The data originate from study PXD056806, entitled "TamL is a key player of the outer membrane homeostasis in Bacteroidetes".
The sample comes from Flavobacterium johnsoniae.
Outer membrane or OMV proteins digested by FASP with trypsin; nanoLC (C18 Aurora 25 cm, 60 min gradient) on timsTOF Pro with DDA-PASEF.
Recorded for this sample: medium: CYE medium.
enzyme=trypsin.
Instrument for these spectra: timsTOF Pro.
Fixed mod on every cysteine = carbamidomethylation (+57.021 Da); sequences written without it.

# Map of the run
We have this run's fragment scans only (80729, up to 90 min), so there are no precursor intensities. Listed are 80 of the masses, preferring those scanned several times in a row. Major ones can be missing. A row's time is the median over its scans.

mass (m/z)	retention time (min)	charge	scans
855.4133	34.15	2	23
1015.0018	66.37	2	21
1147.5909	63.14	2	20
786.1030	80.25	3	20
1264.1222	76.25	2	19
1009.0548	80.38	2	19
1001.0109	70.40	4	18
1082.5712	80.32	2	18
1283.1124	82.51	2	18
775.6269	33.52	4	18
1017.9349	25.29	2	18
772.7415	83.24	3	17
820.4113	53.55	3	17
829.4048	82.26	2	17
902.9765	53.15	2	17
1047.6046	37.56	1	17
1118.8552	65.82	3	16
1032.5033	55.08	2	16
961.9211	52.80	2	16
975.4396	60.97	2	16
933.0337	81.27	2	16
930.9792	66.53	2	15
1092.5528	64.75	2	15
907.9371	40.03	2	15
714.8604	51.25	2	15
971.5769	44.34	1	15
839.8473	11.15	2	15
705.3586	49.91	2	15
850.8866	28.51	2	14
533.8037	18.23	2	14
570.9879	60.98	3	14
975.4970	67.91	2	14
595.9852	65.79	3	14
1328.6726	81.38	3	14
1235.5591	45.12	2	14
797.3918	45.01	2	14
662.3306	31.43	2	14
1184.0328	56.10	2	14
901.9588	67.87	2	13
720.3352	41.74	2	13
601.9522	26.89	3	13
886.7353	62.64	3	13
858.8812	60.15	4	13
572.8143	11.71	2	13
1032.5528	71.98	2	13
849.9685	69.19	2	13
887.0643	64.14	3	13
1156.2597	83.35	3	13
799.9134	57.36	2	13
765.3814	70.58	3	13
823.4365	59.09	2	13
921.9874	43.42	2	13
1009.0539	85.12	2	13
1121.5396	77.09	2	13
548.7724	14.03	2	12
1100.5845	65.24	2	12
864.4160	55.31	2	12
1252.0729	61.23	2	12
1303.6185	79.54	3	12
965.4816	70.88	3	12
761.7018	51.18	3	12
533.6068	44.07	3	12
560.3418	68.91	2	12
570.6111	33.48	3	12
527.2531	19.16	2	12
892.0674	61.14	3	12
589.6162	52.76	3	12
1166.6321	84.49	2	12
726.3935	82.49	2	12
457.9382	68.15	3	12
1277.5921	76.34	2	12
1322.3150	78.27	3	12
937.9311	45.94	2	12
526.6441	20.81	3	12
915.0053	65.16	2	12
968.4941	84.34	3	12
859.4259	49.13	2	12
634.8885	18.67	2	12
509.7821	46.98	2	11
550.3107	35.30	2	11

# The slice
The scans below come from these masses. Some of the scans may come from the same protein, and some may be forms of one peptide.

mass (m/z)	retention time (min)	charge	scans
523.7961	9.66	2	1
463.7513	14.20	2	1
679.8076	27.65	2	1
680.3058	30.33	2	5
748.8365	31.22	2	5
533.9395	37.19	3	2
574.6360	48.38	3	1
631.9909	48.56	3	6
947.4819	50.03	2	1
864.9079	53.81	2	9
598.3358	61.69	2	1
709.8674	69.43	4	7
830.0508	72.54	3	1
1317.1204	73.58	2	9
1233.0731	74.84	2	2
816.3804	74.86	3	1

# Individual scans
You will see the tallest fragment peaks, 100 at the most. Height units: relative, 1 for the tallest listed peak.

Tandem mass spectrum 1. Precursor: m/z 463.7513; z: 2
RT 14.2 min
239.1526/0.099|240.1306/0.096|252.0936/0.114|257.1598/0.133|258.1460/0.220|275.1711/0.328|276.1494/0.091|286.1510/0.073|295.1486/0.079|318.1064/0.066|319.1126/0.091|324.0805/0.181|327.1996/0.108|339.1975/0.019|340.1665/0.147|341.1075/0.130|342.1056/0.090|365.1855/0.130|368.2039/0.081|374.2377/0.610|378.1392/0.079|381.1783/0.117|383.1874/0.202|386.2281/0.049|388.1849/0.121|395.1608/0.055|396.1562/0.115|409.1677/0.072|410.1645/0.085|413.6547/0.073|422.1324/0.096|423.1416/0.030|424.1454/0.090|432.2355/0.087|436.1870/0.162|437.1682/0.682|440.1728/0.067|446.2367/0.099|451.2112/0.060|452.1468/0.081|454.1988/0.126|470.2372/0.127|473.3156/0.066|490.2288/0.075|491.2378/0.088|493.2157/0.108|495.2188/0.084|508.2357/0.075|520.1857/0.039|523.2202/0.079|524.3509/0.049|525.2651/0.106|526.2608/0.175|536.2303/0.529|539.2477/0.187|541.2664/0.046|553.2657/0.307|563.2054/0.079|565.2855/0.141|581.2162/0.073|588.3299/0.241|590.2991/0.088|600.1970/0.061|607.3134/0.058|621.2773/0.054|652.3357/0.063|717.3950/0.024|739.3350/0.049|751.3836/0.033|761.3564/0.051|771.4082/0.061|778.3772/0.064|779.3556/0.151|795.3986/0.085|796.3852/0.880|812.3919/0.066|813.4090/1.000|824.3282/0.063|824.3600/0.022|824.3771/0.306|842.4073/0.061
Assignment: LD[-18.0106]QDVVQK, probability 85%
Interpreted peaks: 275.1711 y2, 374.2377 y3, 473.3156 y4, 588.3299 y5, 813.4090 y7, 454.1988 b4, 553.2657 b5, 652.3357 b6, 257.1598 y2-H2O, 258.1460 y2-NH3, 795.3986 y7-H2O, 796.3852 y7-NH3, 436.1870 b4-H2O, 437.1682 b4-NH3, 536.2303 b5-NH3, 525.2651 a5, 341.1075 internal D[-18.0106]QD

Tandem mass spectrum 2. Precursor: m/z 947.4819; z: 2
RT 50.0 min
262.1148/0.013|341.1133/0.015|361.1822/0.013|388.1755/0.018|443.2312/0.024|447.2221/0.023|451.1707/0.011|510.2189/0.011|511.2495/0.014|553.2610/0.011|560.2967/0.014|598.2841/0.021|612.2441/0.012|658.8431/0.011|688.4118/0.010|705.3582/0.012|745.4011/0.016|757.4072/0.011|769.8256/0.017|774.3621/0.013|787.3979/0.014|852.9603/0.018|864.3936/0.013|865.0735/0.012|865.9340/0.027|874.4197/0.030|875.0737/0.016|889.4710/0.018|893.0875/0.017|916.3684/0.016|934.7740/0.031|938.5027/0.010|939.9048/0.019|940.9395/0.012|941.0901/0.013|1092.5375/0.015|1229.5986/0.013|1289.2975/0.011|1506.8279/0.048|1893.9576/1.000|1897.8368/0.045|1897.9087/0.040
Assignment: SN[+0.9840]NAPISYATVSLKENGK, probability 35% / SNN[+0.9840]APISYATVSLKENGK, probability 25%
The peaks do not settle the modification site.
Interpreted peaks for the first candidate: 447.2221 y4, 688.4118 y6, 1506.8279 y14, 598.2841 b6, 874.4197 b17²⁺, 757.4072 y7-H2O, 745.4011 y14-NH3²⁺, 865.9340 b17-NH3²⁺, 1893.9576 p

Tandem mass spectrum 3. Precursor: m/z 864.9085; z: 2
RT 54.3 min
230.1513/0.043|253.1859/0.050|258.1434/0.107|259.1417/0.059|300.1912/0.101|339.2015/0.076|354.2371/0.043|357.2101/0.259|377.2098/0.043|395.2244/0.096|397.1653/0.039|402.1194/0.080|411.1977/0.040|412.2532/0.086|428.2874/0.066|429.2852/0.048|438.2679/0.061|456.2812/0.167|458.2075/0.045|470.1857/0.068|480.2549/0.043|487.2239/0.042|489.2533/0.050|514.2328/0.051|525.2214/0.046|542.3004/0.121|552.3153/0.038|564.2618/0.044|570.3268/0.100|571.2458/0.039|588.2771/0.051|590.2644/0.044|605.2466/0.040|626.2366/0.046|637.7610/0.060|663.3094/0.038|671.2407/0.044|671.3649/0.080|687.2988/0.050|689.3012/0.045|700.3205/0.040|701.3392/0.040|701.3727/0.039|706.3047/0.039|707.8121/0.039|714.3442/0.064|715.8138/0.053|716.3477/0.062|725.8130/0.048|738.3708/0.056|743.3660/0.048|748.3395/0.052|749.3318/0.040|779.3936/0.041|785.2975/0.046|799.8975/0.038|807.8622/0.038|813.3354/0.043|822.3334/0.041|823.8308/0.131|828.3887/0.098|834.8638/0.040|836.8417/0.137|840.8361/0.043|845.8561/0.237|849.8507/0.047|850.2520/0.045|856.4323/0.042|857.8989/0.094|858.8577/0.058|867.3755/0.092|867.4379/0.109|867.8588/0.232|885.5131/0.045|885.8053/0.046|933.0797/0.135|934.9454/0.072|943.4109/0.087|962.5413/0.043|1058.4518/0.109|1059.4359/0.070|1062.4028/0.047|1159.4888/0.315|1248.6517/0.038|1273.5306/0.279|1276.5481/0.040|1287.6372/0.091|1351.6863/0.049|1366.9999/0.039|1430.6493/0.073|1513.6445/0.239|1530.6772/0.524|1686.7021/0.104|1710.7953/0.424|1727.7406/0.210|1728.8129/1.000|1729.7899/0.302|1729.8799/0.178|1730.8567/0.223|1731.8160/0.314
Assignment: VVTGVNTDDNGDFTFK, probability 99%
Interpreted peaks: 395.2244 y3, 542.3004 y4, 714.3442 y6, 828.3887 y7, 943.4109 y8, 1058.4518 y9, 1159.4888 y10, 1273.5306 y11, 1530.6772 y14, 300.1912 b3, 357.2101 b4, 456.2812 b5, 570.3268 b6, 671.3649 b7, 571.2458 y10-H2O²⁺, 706.3047 y13-H2O²⁺, 1513.6445 y14-NH3, 339.2015 b4-H2O, 438.2679 b5-H2O, 552.3153 b6-H2O, 428.2874 a5, 1728.8129 p, 258.1434 internal VTG

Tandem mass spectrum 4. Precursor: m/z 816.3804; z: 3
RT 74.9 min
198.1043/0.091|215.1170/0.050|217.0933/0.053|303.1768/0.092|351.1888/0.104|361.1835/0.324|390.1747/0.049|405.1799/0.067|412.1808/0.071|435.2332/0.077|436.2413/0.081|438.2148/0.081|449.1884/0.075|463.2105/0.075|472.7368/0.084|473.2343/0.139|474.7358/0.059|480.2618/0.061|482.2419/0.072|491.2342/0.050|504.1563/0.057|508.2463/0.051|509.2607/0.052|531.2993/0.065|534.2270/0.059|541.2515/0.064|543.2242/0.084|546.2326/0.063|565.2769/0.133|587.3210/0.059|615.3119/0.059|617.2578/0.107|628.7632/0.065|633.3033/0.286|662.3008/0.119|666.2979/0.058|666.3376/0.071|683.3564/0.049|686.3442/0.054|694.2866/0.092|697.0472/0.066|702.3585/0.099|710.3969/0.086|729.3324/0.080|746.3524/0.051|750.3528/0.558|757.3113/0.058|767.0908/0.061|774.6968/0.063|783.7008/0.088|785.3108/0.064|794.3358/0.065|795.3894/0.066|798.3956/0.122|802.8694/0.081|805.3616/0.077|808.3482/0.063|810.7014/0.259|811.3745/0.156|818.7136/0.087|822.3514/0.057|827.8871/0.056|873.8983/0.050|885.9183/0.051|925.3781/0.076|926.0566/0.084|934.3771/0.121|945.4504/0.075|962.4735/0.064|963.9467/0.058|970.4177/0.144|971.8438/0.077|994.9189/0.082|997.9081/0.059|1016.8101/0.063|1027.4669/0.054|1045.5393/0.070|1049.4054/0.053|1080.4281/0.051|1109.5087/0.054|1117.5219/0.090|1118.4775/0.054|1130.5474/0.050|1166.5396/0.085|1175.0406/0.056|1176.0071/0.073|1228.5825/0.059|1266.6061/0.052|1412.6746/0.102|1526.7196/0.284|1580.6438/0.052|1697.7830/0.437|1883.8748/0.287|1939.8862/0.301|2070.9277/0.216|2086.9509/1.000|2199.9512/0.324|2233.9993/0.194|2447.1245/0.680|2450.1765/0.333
Assignment: VNFFGNAGNNFGT[-18.0106]YFNNGNIQR, probability 85%
Interpreted peaks: 303.1768 y2, 587.3210 y5, 351.1888 y6²⁺, 962.4735 y8, 633.3033 y11²⁺, 1412.6746 y12, 1526.7196 y13, 1697.7830 y15, 1939.8862 y18, 2086.9509 y19, 2233.9993 y20, 1117.5219 y20²⁺, 361.1835 b3, 508.2463 b4, 565.2769 b5, 750.3528 b7, 798.3956 y7-NH3, 945.4504 y8-NH3, 473.2343 y8-NH3²⁺, 491.2342 b4-NH3, 662.3008 b6-NH3, 480.2618 a4, 810.7014 p-NH3³⁺, 2447.1245 p, 390.1747 internal FGNA

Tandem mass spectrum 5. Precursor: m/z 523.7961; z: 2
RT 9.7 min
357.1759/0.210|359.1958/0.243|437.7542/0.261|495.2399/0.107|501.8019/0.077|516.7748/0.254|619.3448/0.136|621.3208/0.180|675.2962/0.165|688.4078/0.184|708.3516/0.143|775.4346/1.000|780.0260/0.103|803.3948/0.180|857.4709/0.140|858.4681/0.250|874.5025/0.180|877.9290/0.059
Assignment: ATVSLKENGK, probability 75%
Interpreted peaks: 688.4078 y6, 775.4346 y7, 874.5025 y8, 437.7542 y8²⁺, 359.1958 b4, 857.4709 y8-NH3

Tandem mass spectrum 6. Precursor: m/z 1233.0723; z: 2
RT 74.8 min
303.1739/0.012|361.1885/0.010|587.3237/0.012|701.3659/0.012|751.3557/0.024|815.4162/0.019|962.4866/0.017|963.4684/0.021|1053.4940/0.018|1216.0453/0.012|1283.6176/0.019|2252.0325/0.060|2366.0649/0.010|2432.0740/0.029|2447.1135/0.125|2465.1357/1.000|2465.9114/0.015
Compared with scan 4, this peptide measures about 18.01 Da heavier. The peaks in common include scan 4's b3, y2, y5 and y8. Moved by the same mass: that scan's y20 to 2252.0325.
Assignment: VNFFGNAGNNFGTYFNNGNIQR, probability 90%
Interpreted peaks: 303.1739 y2, 587.3237 y5, 701.3659 y6, 815.4162 y7, 962.4866 y8, 1283.6176 y11, 2252.0325 y20, 2366.0649 y21, 361.1885 b3, 2465.1357 p

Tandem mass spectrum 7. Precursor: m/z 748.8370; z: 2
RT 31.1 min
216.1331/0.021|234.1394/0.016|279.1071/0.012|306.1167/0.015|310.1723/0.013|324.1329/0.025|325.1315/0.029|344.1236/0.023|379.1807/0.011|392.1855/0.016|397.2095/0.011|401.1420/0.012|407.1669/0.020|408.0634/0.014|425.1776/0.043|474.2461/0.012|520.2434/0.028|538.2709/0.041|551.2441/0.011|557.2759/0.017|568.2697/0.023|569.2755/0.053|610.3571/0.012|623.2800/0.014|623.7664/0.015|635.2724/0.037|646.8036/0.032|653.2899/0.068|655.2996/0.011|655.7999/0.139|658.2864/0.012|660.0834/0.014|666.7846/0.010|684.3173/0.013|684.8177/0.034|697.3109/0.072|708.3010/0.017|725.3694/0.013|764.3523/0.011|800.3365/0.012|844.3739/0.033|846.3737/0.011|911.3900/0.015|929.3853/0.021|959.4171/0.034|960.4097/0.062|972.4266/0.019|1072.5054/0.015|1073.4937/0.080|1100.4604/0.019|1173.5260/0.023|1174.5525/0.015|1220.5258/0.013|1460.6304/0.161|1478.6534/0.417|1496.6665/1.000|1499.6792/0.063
Assignment: EGHTLDFEGNYSK, probability 99%
Interpreted peaks: 397.2095 y3, 568.2697 y5, 697.3109 y6, 844.3739 y7, 959.4171 y8, 1072.5054 y9, 1173.5260 y10, 655.7999 y11²⁺, 684.3173 y12²⁺, 324.1329 b3, 425.1776 b4, 538.2709 b5, 653.2899 b6, 929.3853 b8, 1100.4604 b10, 216.1331 y2-H2O, 551.2441 y5-NH3, 646.8036 y11-H2O²⁺, 306.1167 b3-H2O, 407.1669 b4-H2O, 520.2434 b5-H2O, 635.2724 b6-H2O, 911.3900 b8-H2O, 623.7664 b11-NH3²⁺, 666.7846 b12-H2O²⁺, 1496.6665 p

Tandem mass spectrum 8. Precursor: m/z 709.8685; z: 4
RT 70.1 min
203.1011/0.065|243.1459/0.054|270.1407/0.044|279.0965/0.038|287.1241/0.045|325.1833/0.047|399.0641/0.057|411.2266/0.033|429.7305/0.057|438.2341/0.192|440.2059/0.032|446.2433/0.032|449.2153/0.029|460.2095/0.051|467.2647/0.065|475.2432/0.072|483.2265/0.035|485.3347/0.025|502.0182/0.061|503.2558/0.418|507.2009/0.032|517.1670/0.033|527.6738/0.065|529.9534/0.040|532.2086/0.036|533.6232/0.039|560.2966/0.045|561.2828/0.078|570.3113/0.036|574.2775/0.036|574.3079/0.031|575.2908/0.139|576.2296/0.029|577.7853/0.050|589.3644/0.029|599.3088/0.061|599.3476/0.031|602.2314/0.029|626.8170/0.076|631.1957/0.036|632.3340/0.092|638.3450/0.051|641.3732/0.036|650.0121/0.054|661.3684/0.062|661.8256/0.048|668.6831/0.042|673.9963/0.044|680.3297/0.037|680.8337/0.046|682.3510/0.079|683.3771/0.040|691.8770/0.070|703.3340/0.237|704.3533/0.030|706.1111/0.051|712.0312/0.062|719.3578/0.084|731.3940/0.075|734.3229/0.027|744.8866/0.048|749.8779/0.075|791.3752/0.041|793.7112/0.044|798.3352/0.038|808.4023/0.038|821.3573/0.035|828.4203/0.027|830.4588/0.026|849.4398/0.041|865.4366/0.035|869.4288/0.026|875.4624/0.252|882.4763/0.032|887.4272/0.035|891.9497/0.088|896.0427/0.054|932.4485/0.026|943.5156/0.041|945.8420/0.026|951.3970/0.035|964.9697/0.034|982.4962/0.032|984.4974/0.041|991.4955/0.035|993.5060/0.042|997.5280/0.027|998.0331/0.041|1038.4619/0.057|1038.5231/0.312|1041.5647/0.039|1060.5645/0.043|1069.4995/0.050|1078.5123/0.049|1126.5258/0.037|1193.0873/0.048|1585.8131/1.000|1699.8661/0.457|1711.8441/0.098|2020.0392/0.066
Assignment: KLGTFNVDYVNPLNDKTTLEAGAEAR, probability 90%
Interpreted peaks: 446.2433 y4, 503.2558 y5, 703.3340 y7, 744.8866 y14²⁺, 1585.8131 y15, 1699.8661 y16, 661.3684 b6, 875.4624 b8, 438.2341 b8²⁺, 1038.5231 b9, 731.3940 b13²⁺, 712.0312 b19³⁺, 560.2966 b10-H2O²⁺, 203.1011 internal TT, 279.0965 internal DY

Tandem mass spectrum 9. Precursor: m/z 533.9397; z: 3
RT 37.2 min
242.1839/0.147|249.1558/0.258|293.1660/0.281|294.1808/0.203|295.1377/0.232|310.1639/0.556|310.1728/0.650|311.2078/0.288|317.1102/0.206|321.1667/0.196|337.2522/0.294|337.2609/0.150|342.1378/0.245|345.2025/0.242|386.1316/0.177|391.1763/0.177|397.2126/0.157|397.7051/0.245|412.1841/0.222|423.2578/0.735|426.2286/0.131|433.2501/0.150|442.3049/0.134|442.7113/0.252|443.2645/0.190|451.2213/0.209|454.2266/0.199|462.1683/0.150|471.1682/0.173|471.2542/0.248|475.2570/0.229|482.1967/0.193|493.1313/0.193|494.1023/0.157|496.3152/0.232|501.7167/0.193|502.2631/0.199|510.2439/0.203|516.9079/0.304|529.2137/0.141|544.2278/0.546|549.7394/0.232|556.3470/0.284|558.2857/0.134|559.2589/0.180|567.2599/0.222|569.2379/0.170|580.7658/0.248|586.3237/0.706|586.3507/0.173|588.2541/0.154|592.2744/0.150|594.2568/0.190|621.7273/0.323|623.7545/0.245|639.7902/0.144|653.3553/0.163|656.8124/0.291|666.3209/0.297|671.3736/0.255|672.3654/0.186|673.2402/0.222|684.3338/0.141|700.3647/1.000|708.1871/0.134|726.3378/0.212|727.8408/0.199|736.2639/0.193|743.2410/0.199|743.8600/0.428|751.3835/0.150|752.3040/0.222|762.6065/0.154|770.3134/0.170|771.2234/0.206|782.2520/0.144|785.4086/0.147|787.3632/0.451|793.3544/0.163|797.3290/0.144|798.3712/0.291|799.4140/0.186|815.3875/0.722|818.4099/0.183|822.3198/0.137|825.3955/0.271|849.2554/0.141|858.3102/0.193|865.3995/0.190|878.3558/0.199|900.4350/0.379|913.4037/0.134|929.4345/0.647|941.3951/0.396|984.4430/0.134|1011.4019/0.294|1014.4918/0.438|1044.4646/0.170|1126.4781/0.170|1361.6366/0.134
Assignment: LKISNDNDNYLYK, probability 99%
Interpreted peaks: 310.1728 y2, 423.2578 y3, 586.3237 y4, 700.3647 y5, 815.3875 y6, 929.4345 y7, 1044.4646 y8, 743.8600 y12²⁺, 242.1839 b2, 442.3049 b4, 556.3470 b5, 671.3736 b6, 785.4086 b7, 900.4350 b8, 1014.4918 b9, 798.3712 y6-NH3, 337.2609 b3-H2O, 653.3553 b6-H2O, 580.7658 b10-NH3²⁺, 317.1102 internal SND

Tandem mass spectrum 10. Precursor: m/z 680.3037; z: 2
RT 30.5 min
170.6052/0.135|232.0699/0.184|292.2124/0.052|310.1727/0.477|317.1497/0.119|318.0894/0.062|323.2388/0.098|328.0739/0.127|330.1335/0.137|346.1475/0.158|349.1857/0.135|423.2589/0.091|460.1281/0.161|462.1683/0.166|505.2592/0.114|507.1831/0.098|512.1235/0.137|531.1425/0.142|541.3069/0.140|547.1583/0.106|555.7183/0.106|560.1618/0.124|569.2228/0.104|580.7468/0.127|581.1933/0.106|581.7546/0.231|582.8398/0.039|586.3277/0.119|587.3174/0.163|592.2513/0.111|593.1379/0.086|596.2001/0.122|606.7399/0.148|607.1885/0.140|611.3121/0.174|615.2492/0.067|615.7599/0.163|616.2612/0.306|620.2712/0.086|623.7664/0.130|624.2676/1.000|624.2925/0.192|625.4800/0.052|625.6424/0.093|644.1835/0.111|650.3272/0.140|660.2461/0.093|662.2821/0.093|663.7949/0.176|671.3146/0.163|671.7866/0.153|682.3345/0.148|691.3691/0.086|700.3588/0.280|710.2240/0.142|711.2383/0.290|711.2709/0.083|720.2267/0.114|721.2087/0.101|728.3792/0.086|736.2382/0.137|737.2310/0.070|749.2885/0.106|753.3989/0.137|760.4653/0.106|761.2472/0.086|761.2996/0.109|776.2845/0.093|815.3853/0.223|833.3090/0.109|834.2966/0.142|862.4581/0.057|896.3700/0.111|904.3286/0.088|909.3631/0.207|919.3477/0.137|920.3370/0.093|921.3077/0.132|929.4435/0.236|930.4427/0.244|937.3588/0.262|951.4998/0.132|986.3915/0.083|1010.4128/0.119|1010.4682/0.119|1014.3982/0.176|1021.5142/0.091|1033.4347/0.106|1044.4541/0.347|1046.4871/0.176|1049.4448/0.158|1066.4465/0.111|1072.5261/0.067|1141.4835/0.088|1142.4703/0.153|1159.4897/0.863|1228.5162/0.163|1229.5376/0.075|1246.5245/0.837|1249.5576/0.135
Compared with scan 9, the neutral mass is about 240.20 Da lighter. Shared peaks include scan 9's y2, y3, y4, y5, y6, y7 and y8. Shifted by that mass, divided by the ion's charge: scan 9's b8 to 660.2461 (b6 here), y12²⁺ to 623.7664 (y10²⁺ here).
Assignment: ISN[+0.9840]DNDNYLYK, probability 98%
Interpreted peaks: 310.1727 y2, 423.2589 y3, 586.3277 y4, 700.3588 y5, 815.3853 y6, 929.4435 y7, 1044.4541 y8, 1159.4897 y9, 1246.5245 y10, 623.7664 y10²⁺, 660.2461 b6, 937.3588 b8, 1141.4835 y9-H2O, 1142.4703 y9-NH3, 1228.5162 y10-H2O, 615.2492 y10-NH3²⁺, 919.3477 b8-H2O, 920.3370 b8-NH3, 909.3631 a8, 671.3146 p-H2O²⁺, 671.7866 p-NH3²⁺, 460.1281 internal N[+0.9840]DND, 507.1831 internal NDNY, 930.4427 y7 iso1

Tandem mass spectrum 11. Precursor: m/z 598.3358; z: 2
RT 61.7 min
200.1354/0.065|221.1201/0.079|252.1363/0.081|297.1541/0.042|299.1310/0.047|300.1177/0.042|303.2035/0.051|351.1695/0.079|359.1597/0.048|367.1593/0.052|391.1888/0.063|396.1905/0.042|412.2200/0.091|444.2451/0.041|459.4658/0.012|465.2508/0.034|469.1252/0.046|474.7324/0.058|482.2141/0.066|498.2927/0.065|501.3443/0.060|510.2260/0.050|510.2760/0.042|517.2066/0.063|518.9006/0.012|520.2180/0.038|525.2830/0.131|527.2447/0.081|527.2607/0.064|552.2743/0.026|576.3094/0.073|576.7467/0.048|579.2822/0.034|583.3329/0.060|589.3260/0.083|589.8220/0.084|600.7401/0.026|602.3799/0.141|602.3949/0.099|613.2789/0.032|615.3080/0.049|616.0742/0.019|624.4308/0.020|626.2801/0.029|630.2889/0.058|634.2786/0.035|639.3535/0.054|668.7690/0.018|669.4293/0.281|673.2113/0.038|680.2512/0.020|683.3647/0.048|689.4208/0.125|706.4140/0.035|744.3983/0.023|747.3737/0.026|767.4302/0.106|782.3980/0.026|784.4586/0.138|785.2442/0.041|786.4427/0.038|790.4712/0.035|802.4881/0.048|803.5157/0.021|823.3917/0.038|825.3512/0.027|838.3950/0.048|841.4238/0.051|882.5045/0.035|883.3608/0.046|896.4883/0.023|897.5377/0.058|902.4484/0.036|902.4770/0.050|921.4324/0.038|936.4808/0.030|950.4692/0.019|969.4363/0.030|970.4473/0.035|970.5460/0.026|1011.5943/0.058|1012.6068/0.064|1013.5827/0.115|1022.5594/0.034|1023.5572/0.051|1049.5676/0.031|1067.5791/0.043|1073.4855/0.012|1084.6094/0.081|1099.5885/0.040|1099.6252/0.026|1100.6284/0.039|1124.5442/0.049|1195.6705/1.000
Assignment: PSNIDPAQLLK, probability 99%
Interpreted peaks: 501.3443 y4, 669.4293 y6, 784.4586 y7, 897.5377 y8, 1011.5943 y9, 299.1310 b3, 412.2200 b4, 527.2447 b5, 823.3917 b8, 936.4808 b9, 1049.5676 b10, 767.4302 y7-NH3, 510.2260 b5-NH3, 589.3260 p-H2O²⁺, 589.8220 p-NH3²⁺, 1195.6705 p, 297.1541 internal PAQ

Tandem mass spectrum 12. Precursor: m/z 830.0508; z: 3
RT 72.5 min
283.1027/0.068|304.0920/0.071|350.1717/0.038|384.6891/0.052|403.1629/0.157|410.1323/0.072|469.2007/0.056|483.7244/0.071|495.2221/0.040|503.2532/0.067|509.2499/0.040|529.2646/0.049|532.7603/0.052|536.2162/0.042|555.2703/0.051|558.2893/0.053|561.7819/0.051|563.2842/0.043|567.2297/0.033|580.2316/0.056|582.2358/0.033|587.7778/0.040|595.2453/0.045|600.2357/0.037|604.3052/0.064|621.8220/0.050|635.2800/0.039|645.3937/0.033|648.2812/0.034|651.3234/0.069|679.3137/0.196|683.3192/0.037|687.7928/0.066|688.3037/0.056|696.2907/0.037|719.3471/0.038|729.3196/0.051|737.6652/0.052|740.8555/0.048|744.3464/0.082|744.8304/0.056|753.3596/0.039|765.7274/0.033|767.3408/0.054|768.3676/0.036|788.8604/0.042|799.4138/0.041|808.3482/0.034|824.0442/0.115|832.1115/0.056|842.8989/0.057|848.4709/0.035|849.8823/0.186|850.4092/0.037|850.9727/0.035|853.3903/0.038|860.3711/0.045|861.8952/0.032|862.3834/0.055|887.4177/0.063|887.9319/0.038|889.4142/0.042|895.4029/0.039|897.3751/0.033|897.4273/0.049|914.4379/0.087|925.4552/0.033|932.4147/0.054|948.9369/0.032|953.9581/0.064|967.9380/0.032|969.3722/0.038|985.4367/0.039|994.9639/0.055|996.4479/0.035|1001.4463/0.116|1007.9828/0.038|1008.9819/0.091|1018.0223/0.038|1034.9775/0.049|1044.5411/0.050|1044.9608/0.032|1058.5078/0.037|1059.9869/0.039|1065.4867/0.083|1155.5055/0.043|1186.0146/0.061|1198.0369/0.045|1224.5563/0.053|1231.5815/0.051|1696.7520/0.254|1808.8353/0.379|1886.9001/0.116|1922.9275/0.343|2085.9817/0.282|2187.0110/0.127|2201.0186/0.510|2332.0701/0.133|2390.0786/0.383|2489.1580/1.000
Assignment: VGMDYLINDHN[+0.9840]TLSFYTNQNK, probability 50% / VGMDYLIN[+0.9840]DHNTLSFYTNQNK, probability 45%
The peaks do not settle the modification site.
Interpreted peaks for the first candidate: 503.2532 y4, 604.3052 y5, 914.4379 y7, 1696.7520 y14, 1922.9275 y16, 2085.9817 y17, 2201.0186 y18, 2332.0701 y19, 403.1629 b4, 679.3137 b6, 687.7928 b12²⁺, 744.3464 b13²⁺, 1034.9775 y17-NH3²⁺, 889.4142 b8-NH3, 824.0442 p-H2O³⁺

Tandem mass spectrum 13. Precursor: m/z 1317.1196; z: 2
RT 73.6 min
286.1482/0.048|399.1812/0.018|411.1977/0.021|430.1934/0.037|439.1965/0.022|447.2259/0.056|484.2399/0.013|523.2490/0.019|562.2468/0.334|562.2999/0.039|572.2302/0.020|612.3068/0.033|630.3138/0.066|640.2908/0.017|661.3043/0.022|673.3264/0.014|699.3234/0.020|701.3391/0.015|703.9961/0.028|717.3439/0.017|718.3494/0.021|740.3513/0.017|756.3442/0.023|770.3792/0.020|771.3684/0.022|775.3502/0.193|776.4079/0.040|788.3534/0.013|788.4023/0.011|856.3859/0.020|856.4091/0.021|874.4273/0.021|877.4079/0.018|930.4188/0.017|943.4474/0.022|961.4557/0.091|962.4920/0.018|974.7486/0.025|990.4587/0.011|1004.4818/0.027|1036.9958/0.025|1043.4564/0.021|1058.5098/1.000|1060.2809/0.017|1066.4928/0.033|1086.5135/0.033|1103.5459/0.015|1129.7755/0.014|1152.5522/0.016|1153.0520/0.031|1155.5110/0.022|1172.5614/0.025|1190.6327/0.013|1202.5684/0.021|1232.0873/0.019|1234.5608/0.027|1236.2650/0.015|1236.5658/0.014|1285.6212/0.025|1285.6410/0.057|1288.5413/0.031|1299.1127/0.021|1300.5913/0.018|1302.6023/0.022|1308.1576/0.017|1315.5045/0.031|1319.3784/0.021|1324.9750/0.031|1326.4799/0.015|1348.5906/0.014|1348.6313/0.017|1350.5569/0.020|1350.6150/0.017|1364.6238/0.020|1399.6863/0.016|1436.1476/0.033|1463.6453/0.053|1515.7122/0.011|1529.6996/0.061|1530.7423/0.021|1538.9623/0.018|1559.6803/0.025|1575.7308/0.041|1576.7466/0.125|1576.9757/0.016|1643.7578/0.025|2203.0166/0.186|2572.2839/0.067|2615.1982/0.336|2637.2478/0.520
Assignment: DLTTAGASASDIMNNIPSVNVDQDGK, probability 98%
Interpreted peaks: 447.2259 y4, 562.2468 y5, 661.3043 y6, 775.3502 y7, 874.4273 y8, 961.4557 y9, 1058.5098 y10, 1285.6410 y12, 1399.6863 y13, 1530.7423 y14, 1066.4928 y21²⁺, 2203.0166 y22, 1152.5522 y23²⁺, 630.3138 b7, 717.3439 b8, 1234.5608 b13, 1348.5906 b14, 1575.7308 b16, 430.1934 y4-NH3, 856.4091 y8-H2O, 943.4474 y9-H2O, 484.2399 b5-H2O, 612.3068 b7-H2O, 699.3234 b8-H2O, 770.3792 b9-H2O, 1153.0520 y23²⁺ iso1

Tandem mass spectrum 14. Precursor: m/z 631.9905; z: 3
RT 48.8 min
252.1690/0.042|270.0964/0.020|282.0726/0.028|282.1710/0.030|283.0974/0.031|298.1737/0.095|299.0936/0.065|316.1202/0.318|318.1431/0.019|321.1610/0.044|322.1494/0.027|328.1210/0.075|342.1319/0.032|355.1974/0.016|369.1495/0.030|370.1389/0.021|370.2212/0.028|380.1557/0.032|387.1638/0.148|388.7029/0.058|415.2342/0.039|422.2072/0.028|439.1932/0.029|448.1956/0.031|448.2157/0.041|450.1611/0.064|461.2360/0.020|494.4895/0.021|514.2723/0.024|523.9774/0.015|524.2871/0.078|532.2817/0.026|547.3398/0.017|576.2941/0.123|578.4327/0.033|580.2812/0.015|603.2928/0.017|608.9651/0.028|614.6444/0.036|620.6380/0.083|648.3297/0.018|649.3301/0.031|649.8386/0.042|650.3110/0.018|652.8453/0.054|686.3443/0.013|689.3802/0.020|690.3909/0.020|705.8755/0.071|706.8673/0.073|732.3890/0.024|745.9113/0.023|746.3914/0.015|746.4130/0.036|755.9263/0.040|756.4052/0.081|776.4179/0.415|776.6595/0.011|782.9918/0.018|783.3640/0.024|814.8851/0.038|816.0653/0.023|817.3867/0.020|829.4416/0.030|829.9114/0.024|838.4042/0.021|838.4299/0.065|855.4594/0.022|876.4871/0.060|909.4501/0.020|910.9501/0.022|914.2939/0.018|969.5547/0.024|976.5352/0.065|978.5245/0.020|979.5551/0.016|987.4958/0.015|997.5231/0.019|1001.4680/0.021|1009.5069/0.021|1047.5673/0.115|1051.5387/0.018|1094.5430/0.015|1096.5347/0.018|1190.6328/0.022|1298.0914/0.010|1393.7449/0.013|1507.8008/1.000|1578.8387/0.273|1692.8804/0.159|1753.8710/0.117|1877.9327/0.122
Assignment: SNNAPISYATVSLKEN[+0.9840]GK, probability 90%
Interpreted peaks: 448.1956 y4, 576.2941 y5, 689.3802 y6, 776.4179 y7, 976.5352 y9, 1047.5673 y10, 524.2871 y10²⁺, 649.3301 y12²⁺, 705.8755 y13²⁺, 1507.8008 y14, 1578.8387 y15, 1692.8804 y16, 316.1202 b3, 387.1638 b4, 1393.7449 y13-NH3, 838.4299 y16-NH3²⁺, 299.0936 b3-NH3, 369.1495 b4-H2O, 370.1389 b4-NH3, 580.2812 b6-NH3, 1001.4680 b10-H2O, 298.1737 internal PIS, 461.2360 internal PISY

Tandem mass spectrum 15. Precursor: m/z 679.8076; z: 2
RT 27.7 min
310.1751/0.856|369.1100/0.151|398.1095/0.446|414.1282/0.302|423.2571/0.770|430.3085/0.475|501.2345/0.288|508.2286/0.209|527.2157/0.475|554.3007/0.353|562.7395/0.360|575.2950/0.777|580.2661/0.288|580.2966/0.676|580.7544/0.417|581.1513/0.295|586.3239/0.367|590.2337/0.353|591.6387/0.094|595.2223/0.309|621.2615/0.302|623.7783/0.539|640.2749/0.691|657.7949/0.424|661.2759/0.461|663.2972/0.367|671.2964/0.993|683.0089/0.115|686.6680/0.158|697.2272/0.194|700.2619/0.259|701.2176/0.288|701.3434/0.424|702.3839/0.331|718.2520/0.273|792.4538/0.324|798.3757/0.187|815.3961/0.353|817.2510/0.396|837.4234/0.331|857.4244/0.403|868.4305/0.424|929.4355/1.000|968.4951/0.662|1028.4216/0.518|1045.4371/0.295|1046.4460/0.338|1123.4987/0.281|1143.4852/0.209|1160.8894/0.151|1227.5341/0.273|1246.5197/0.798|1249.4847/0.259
Relative to scan 10, the neutral mass is about 0.99 Da lighter. Shared peaks include scan 10's y2, y3, y4, y6 and y7.
Assignment: ISNDNDNYLYK, probability 90%
Interpreted peaks: 310.1751 y2, 423.2571 y3, 586.3239 y4, 815.3961 y6, 929.4355 y7, 798.3757 y6-NH3, 1227.5341 y10-H2O, 527.2157 b5-NH3, 671.2964 p-NH3²⁺

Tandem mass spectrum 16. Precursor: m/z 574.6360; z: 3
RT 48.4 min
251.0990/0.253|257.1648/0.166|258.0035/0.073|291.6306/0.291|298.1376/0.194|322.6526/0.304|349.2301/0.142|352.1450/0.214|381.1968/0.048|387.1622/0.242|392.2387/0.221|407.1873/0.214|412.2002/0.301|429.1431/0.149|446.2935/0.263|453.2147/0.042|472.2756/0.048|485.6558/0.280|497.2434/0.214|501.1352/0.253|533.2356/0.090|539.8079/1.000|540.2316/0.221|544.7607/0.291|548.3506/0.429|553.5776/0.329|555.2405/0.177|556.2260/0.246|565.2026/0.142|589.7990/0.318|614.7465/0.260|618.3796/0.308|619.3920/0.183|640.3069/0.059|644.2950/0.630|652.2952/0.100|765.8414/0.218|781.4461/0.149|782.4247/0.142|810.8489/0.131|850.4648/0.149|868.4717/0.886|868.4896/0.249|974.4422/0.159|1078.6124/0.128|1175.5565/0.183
Assignment: EKSNNAPISYATVSLK, probability 45% / EKSNNAPISYATVSIK, probability 45%
Leucine and isoleucine cannot be told apart here.
Interpreted peaks for the first candidate: 446.2935 y4, 618.3796 y6, 781.4461 y7, 868.4717 y8, 1078.6124 y10, 539.8079 y10²⁺, 644.2950 b6, 322.6526 b6²⁺, 1175.5565 b11, 850.4648 y8-H2O, 555.2405 b5-H2O, 556.2260 b5-NH3, 387.1622 internal SNNA

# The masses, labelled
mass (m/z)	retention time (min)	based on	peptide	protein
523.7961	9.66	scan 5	ATVSLKENGK (uncertain)	TonB-dependent receptor, plug (A5FND7), if the peptide is right
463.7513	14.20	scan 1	LD[-18.0106]QDVVQK	TonB-dependent receptor, plug (A5FND7)
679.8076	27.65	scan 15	ISNDNDNYLYK	TonB-dependent receptor, plug (A5FND7)
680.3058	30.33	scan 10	ISN[+0.9840]DNDNYLYK	TonB-dependent receptor, plug (A5FND7)
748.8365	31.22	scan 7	EGHTLDFEGNYSK	TonB-dependent receptor, plug (A5FND7)
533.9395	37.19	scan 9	LKISNDNDNYLYK	TonB-dependent receptor, plug (A5FND7)
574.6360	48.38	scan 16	EKSNNAPISYATVSLK (I or L uncertain)	TonB-dependent receptor, plug (A5FND7)
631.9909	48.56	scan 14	SNNAPISYATVSLKEN[+0.9840]GK	TonB-dependent receptor, plug (A5FND7)
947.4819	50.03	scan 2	SN[+0.9840]NAPISYATVSLKENGK (only a guess)	TonB-dependent receptor, plug (A5FND7), if the peptide is right
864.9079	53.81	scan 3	VVTGVNTDDNGDFTFK	TonB-dependent receptor, plug (A5FND7)
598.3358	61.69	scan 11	PSNIDPAQLLK	TonB-dependent receptor, plug (A5FND7)
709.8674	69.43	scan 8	KLGTFNVDYVNPLNDKTTLEAGAEAR	TonB-dependent receptor, plug (A5FND7)
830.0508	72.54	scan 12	VGMDYLINDHN[+0.9840]TLSFYTNQNK (site uncertain)	TonB-dependent receptor, plug (A5FND7)
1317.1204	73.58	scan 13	DLTTAGASASDIMNNIPSVNVDQDGK	TonB-dependent receptor, plug (A5FND7)
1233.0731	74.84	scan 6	VNFFGNAGNNFGTYFNNGNIQR	TonB-dependent receptor, plug (A5FND7)
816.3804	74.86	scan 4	VNFFGNAGNNFGT[-18.0106]YFNNGNIQR	TonB-dependent receptor, plug (A5FND7)

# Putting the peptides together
- Scans 1, 3, 4, 6, 7, 8, 9, 10, 11, 12, 13, 14, 15 and 16: 12 peptides of TonB-dependent receptor, plug (Fjoh_0252, A5FND7). These scans cover residues 31-66, 137-162, 179-189, 259-322, 371-383 and 417-442 of its 805 residues. Scans 2 and 5 may belong here too.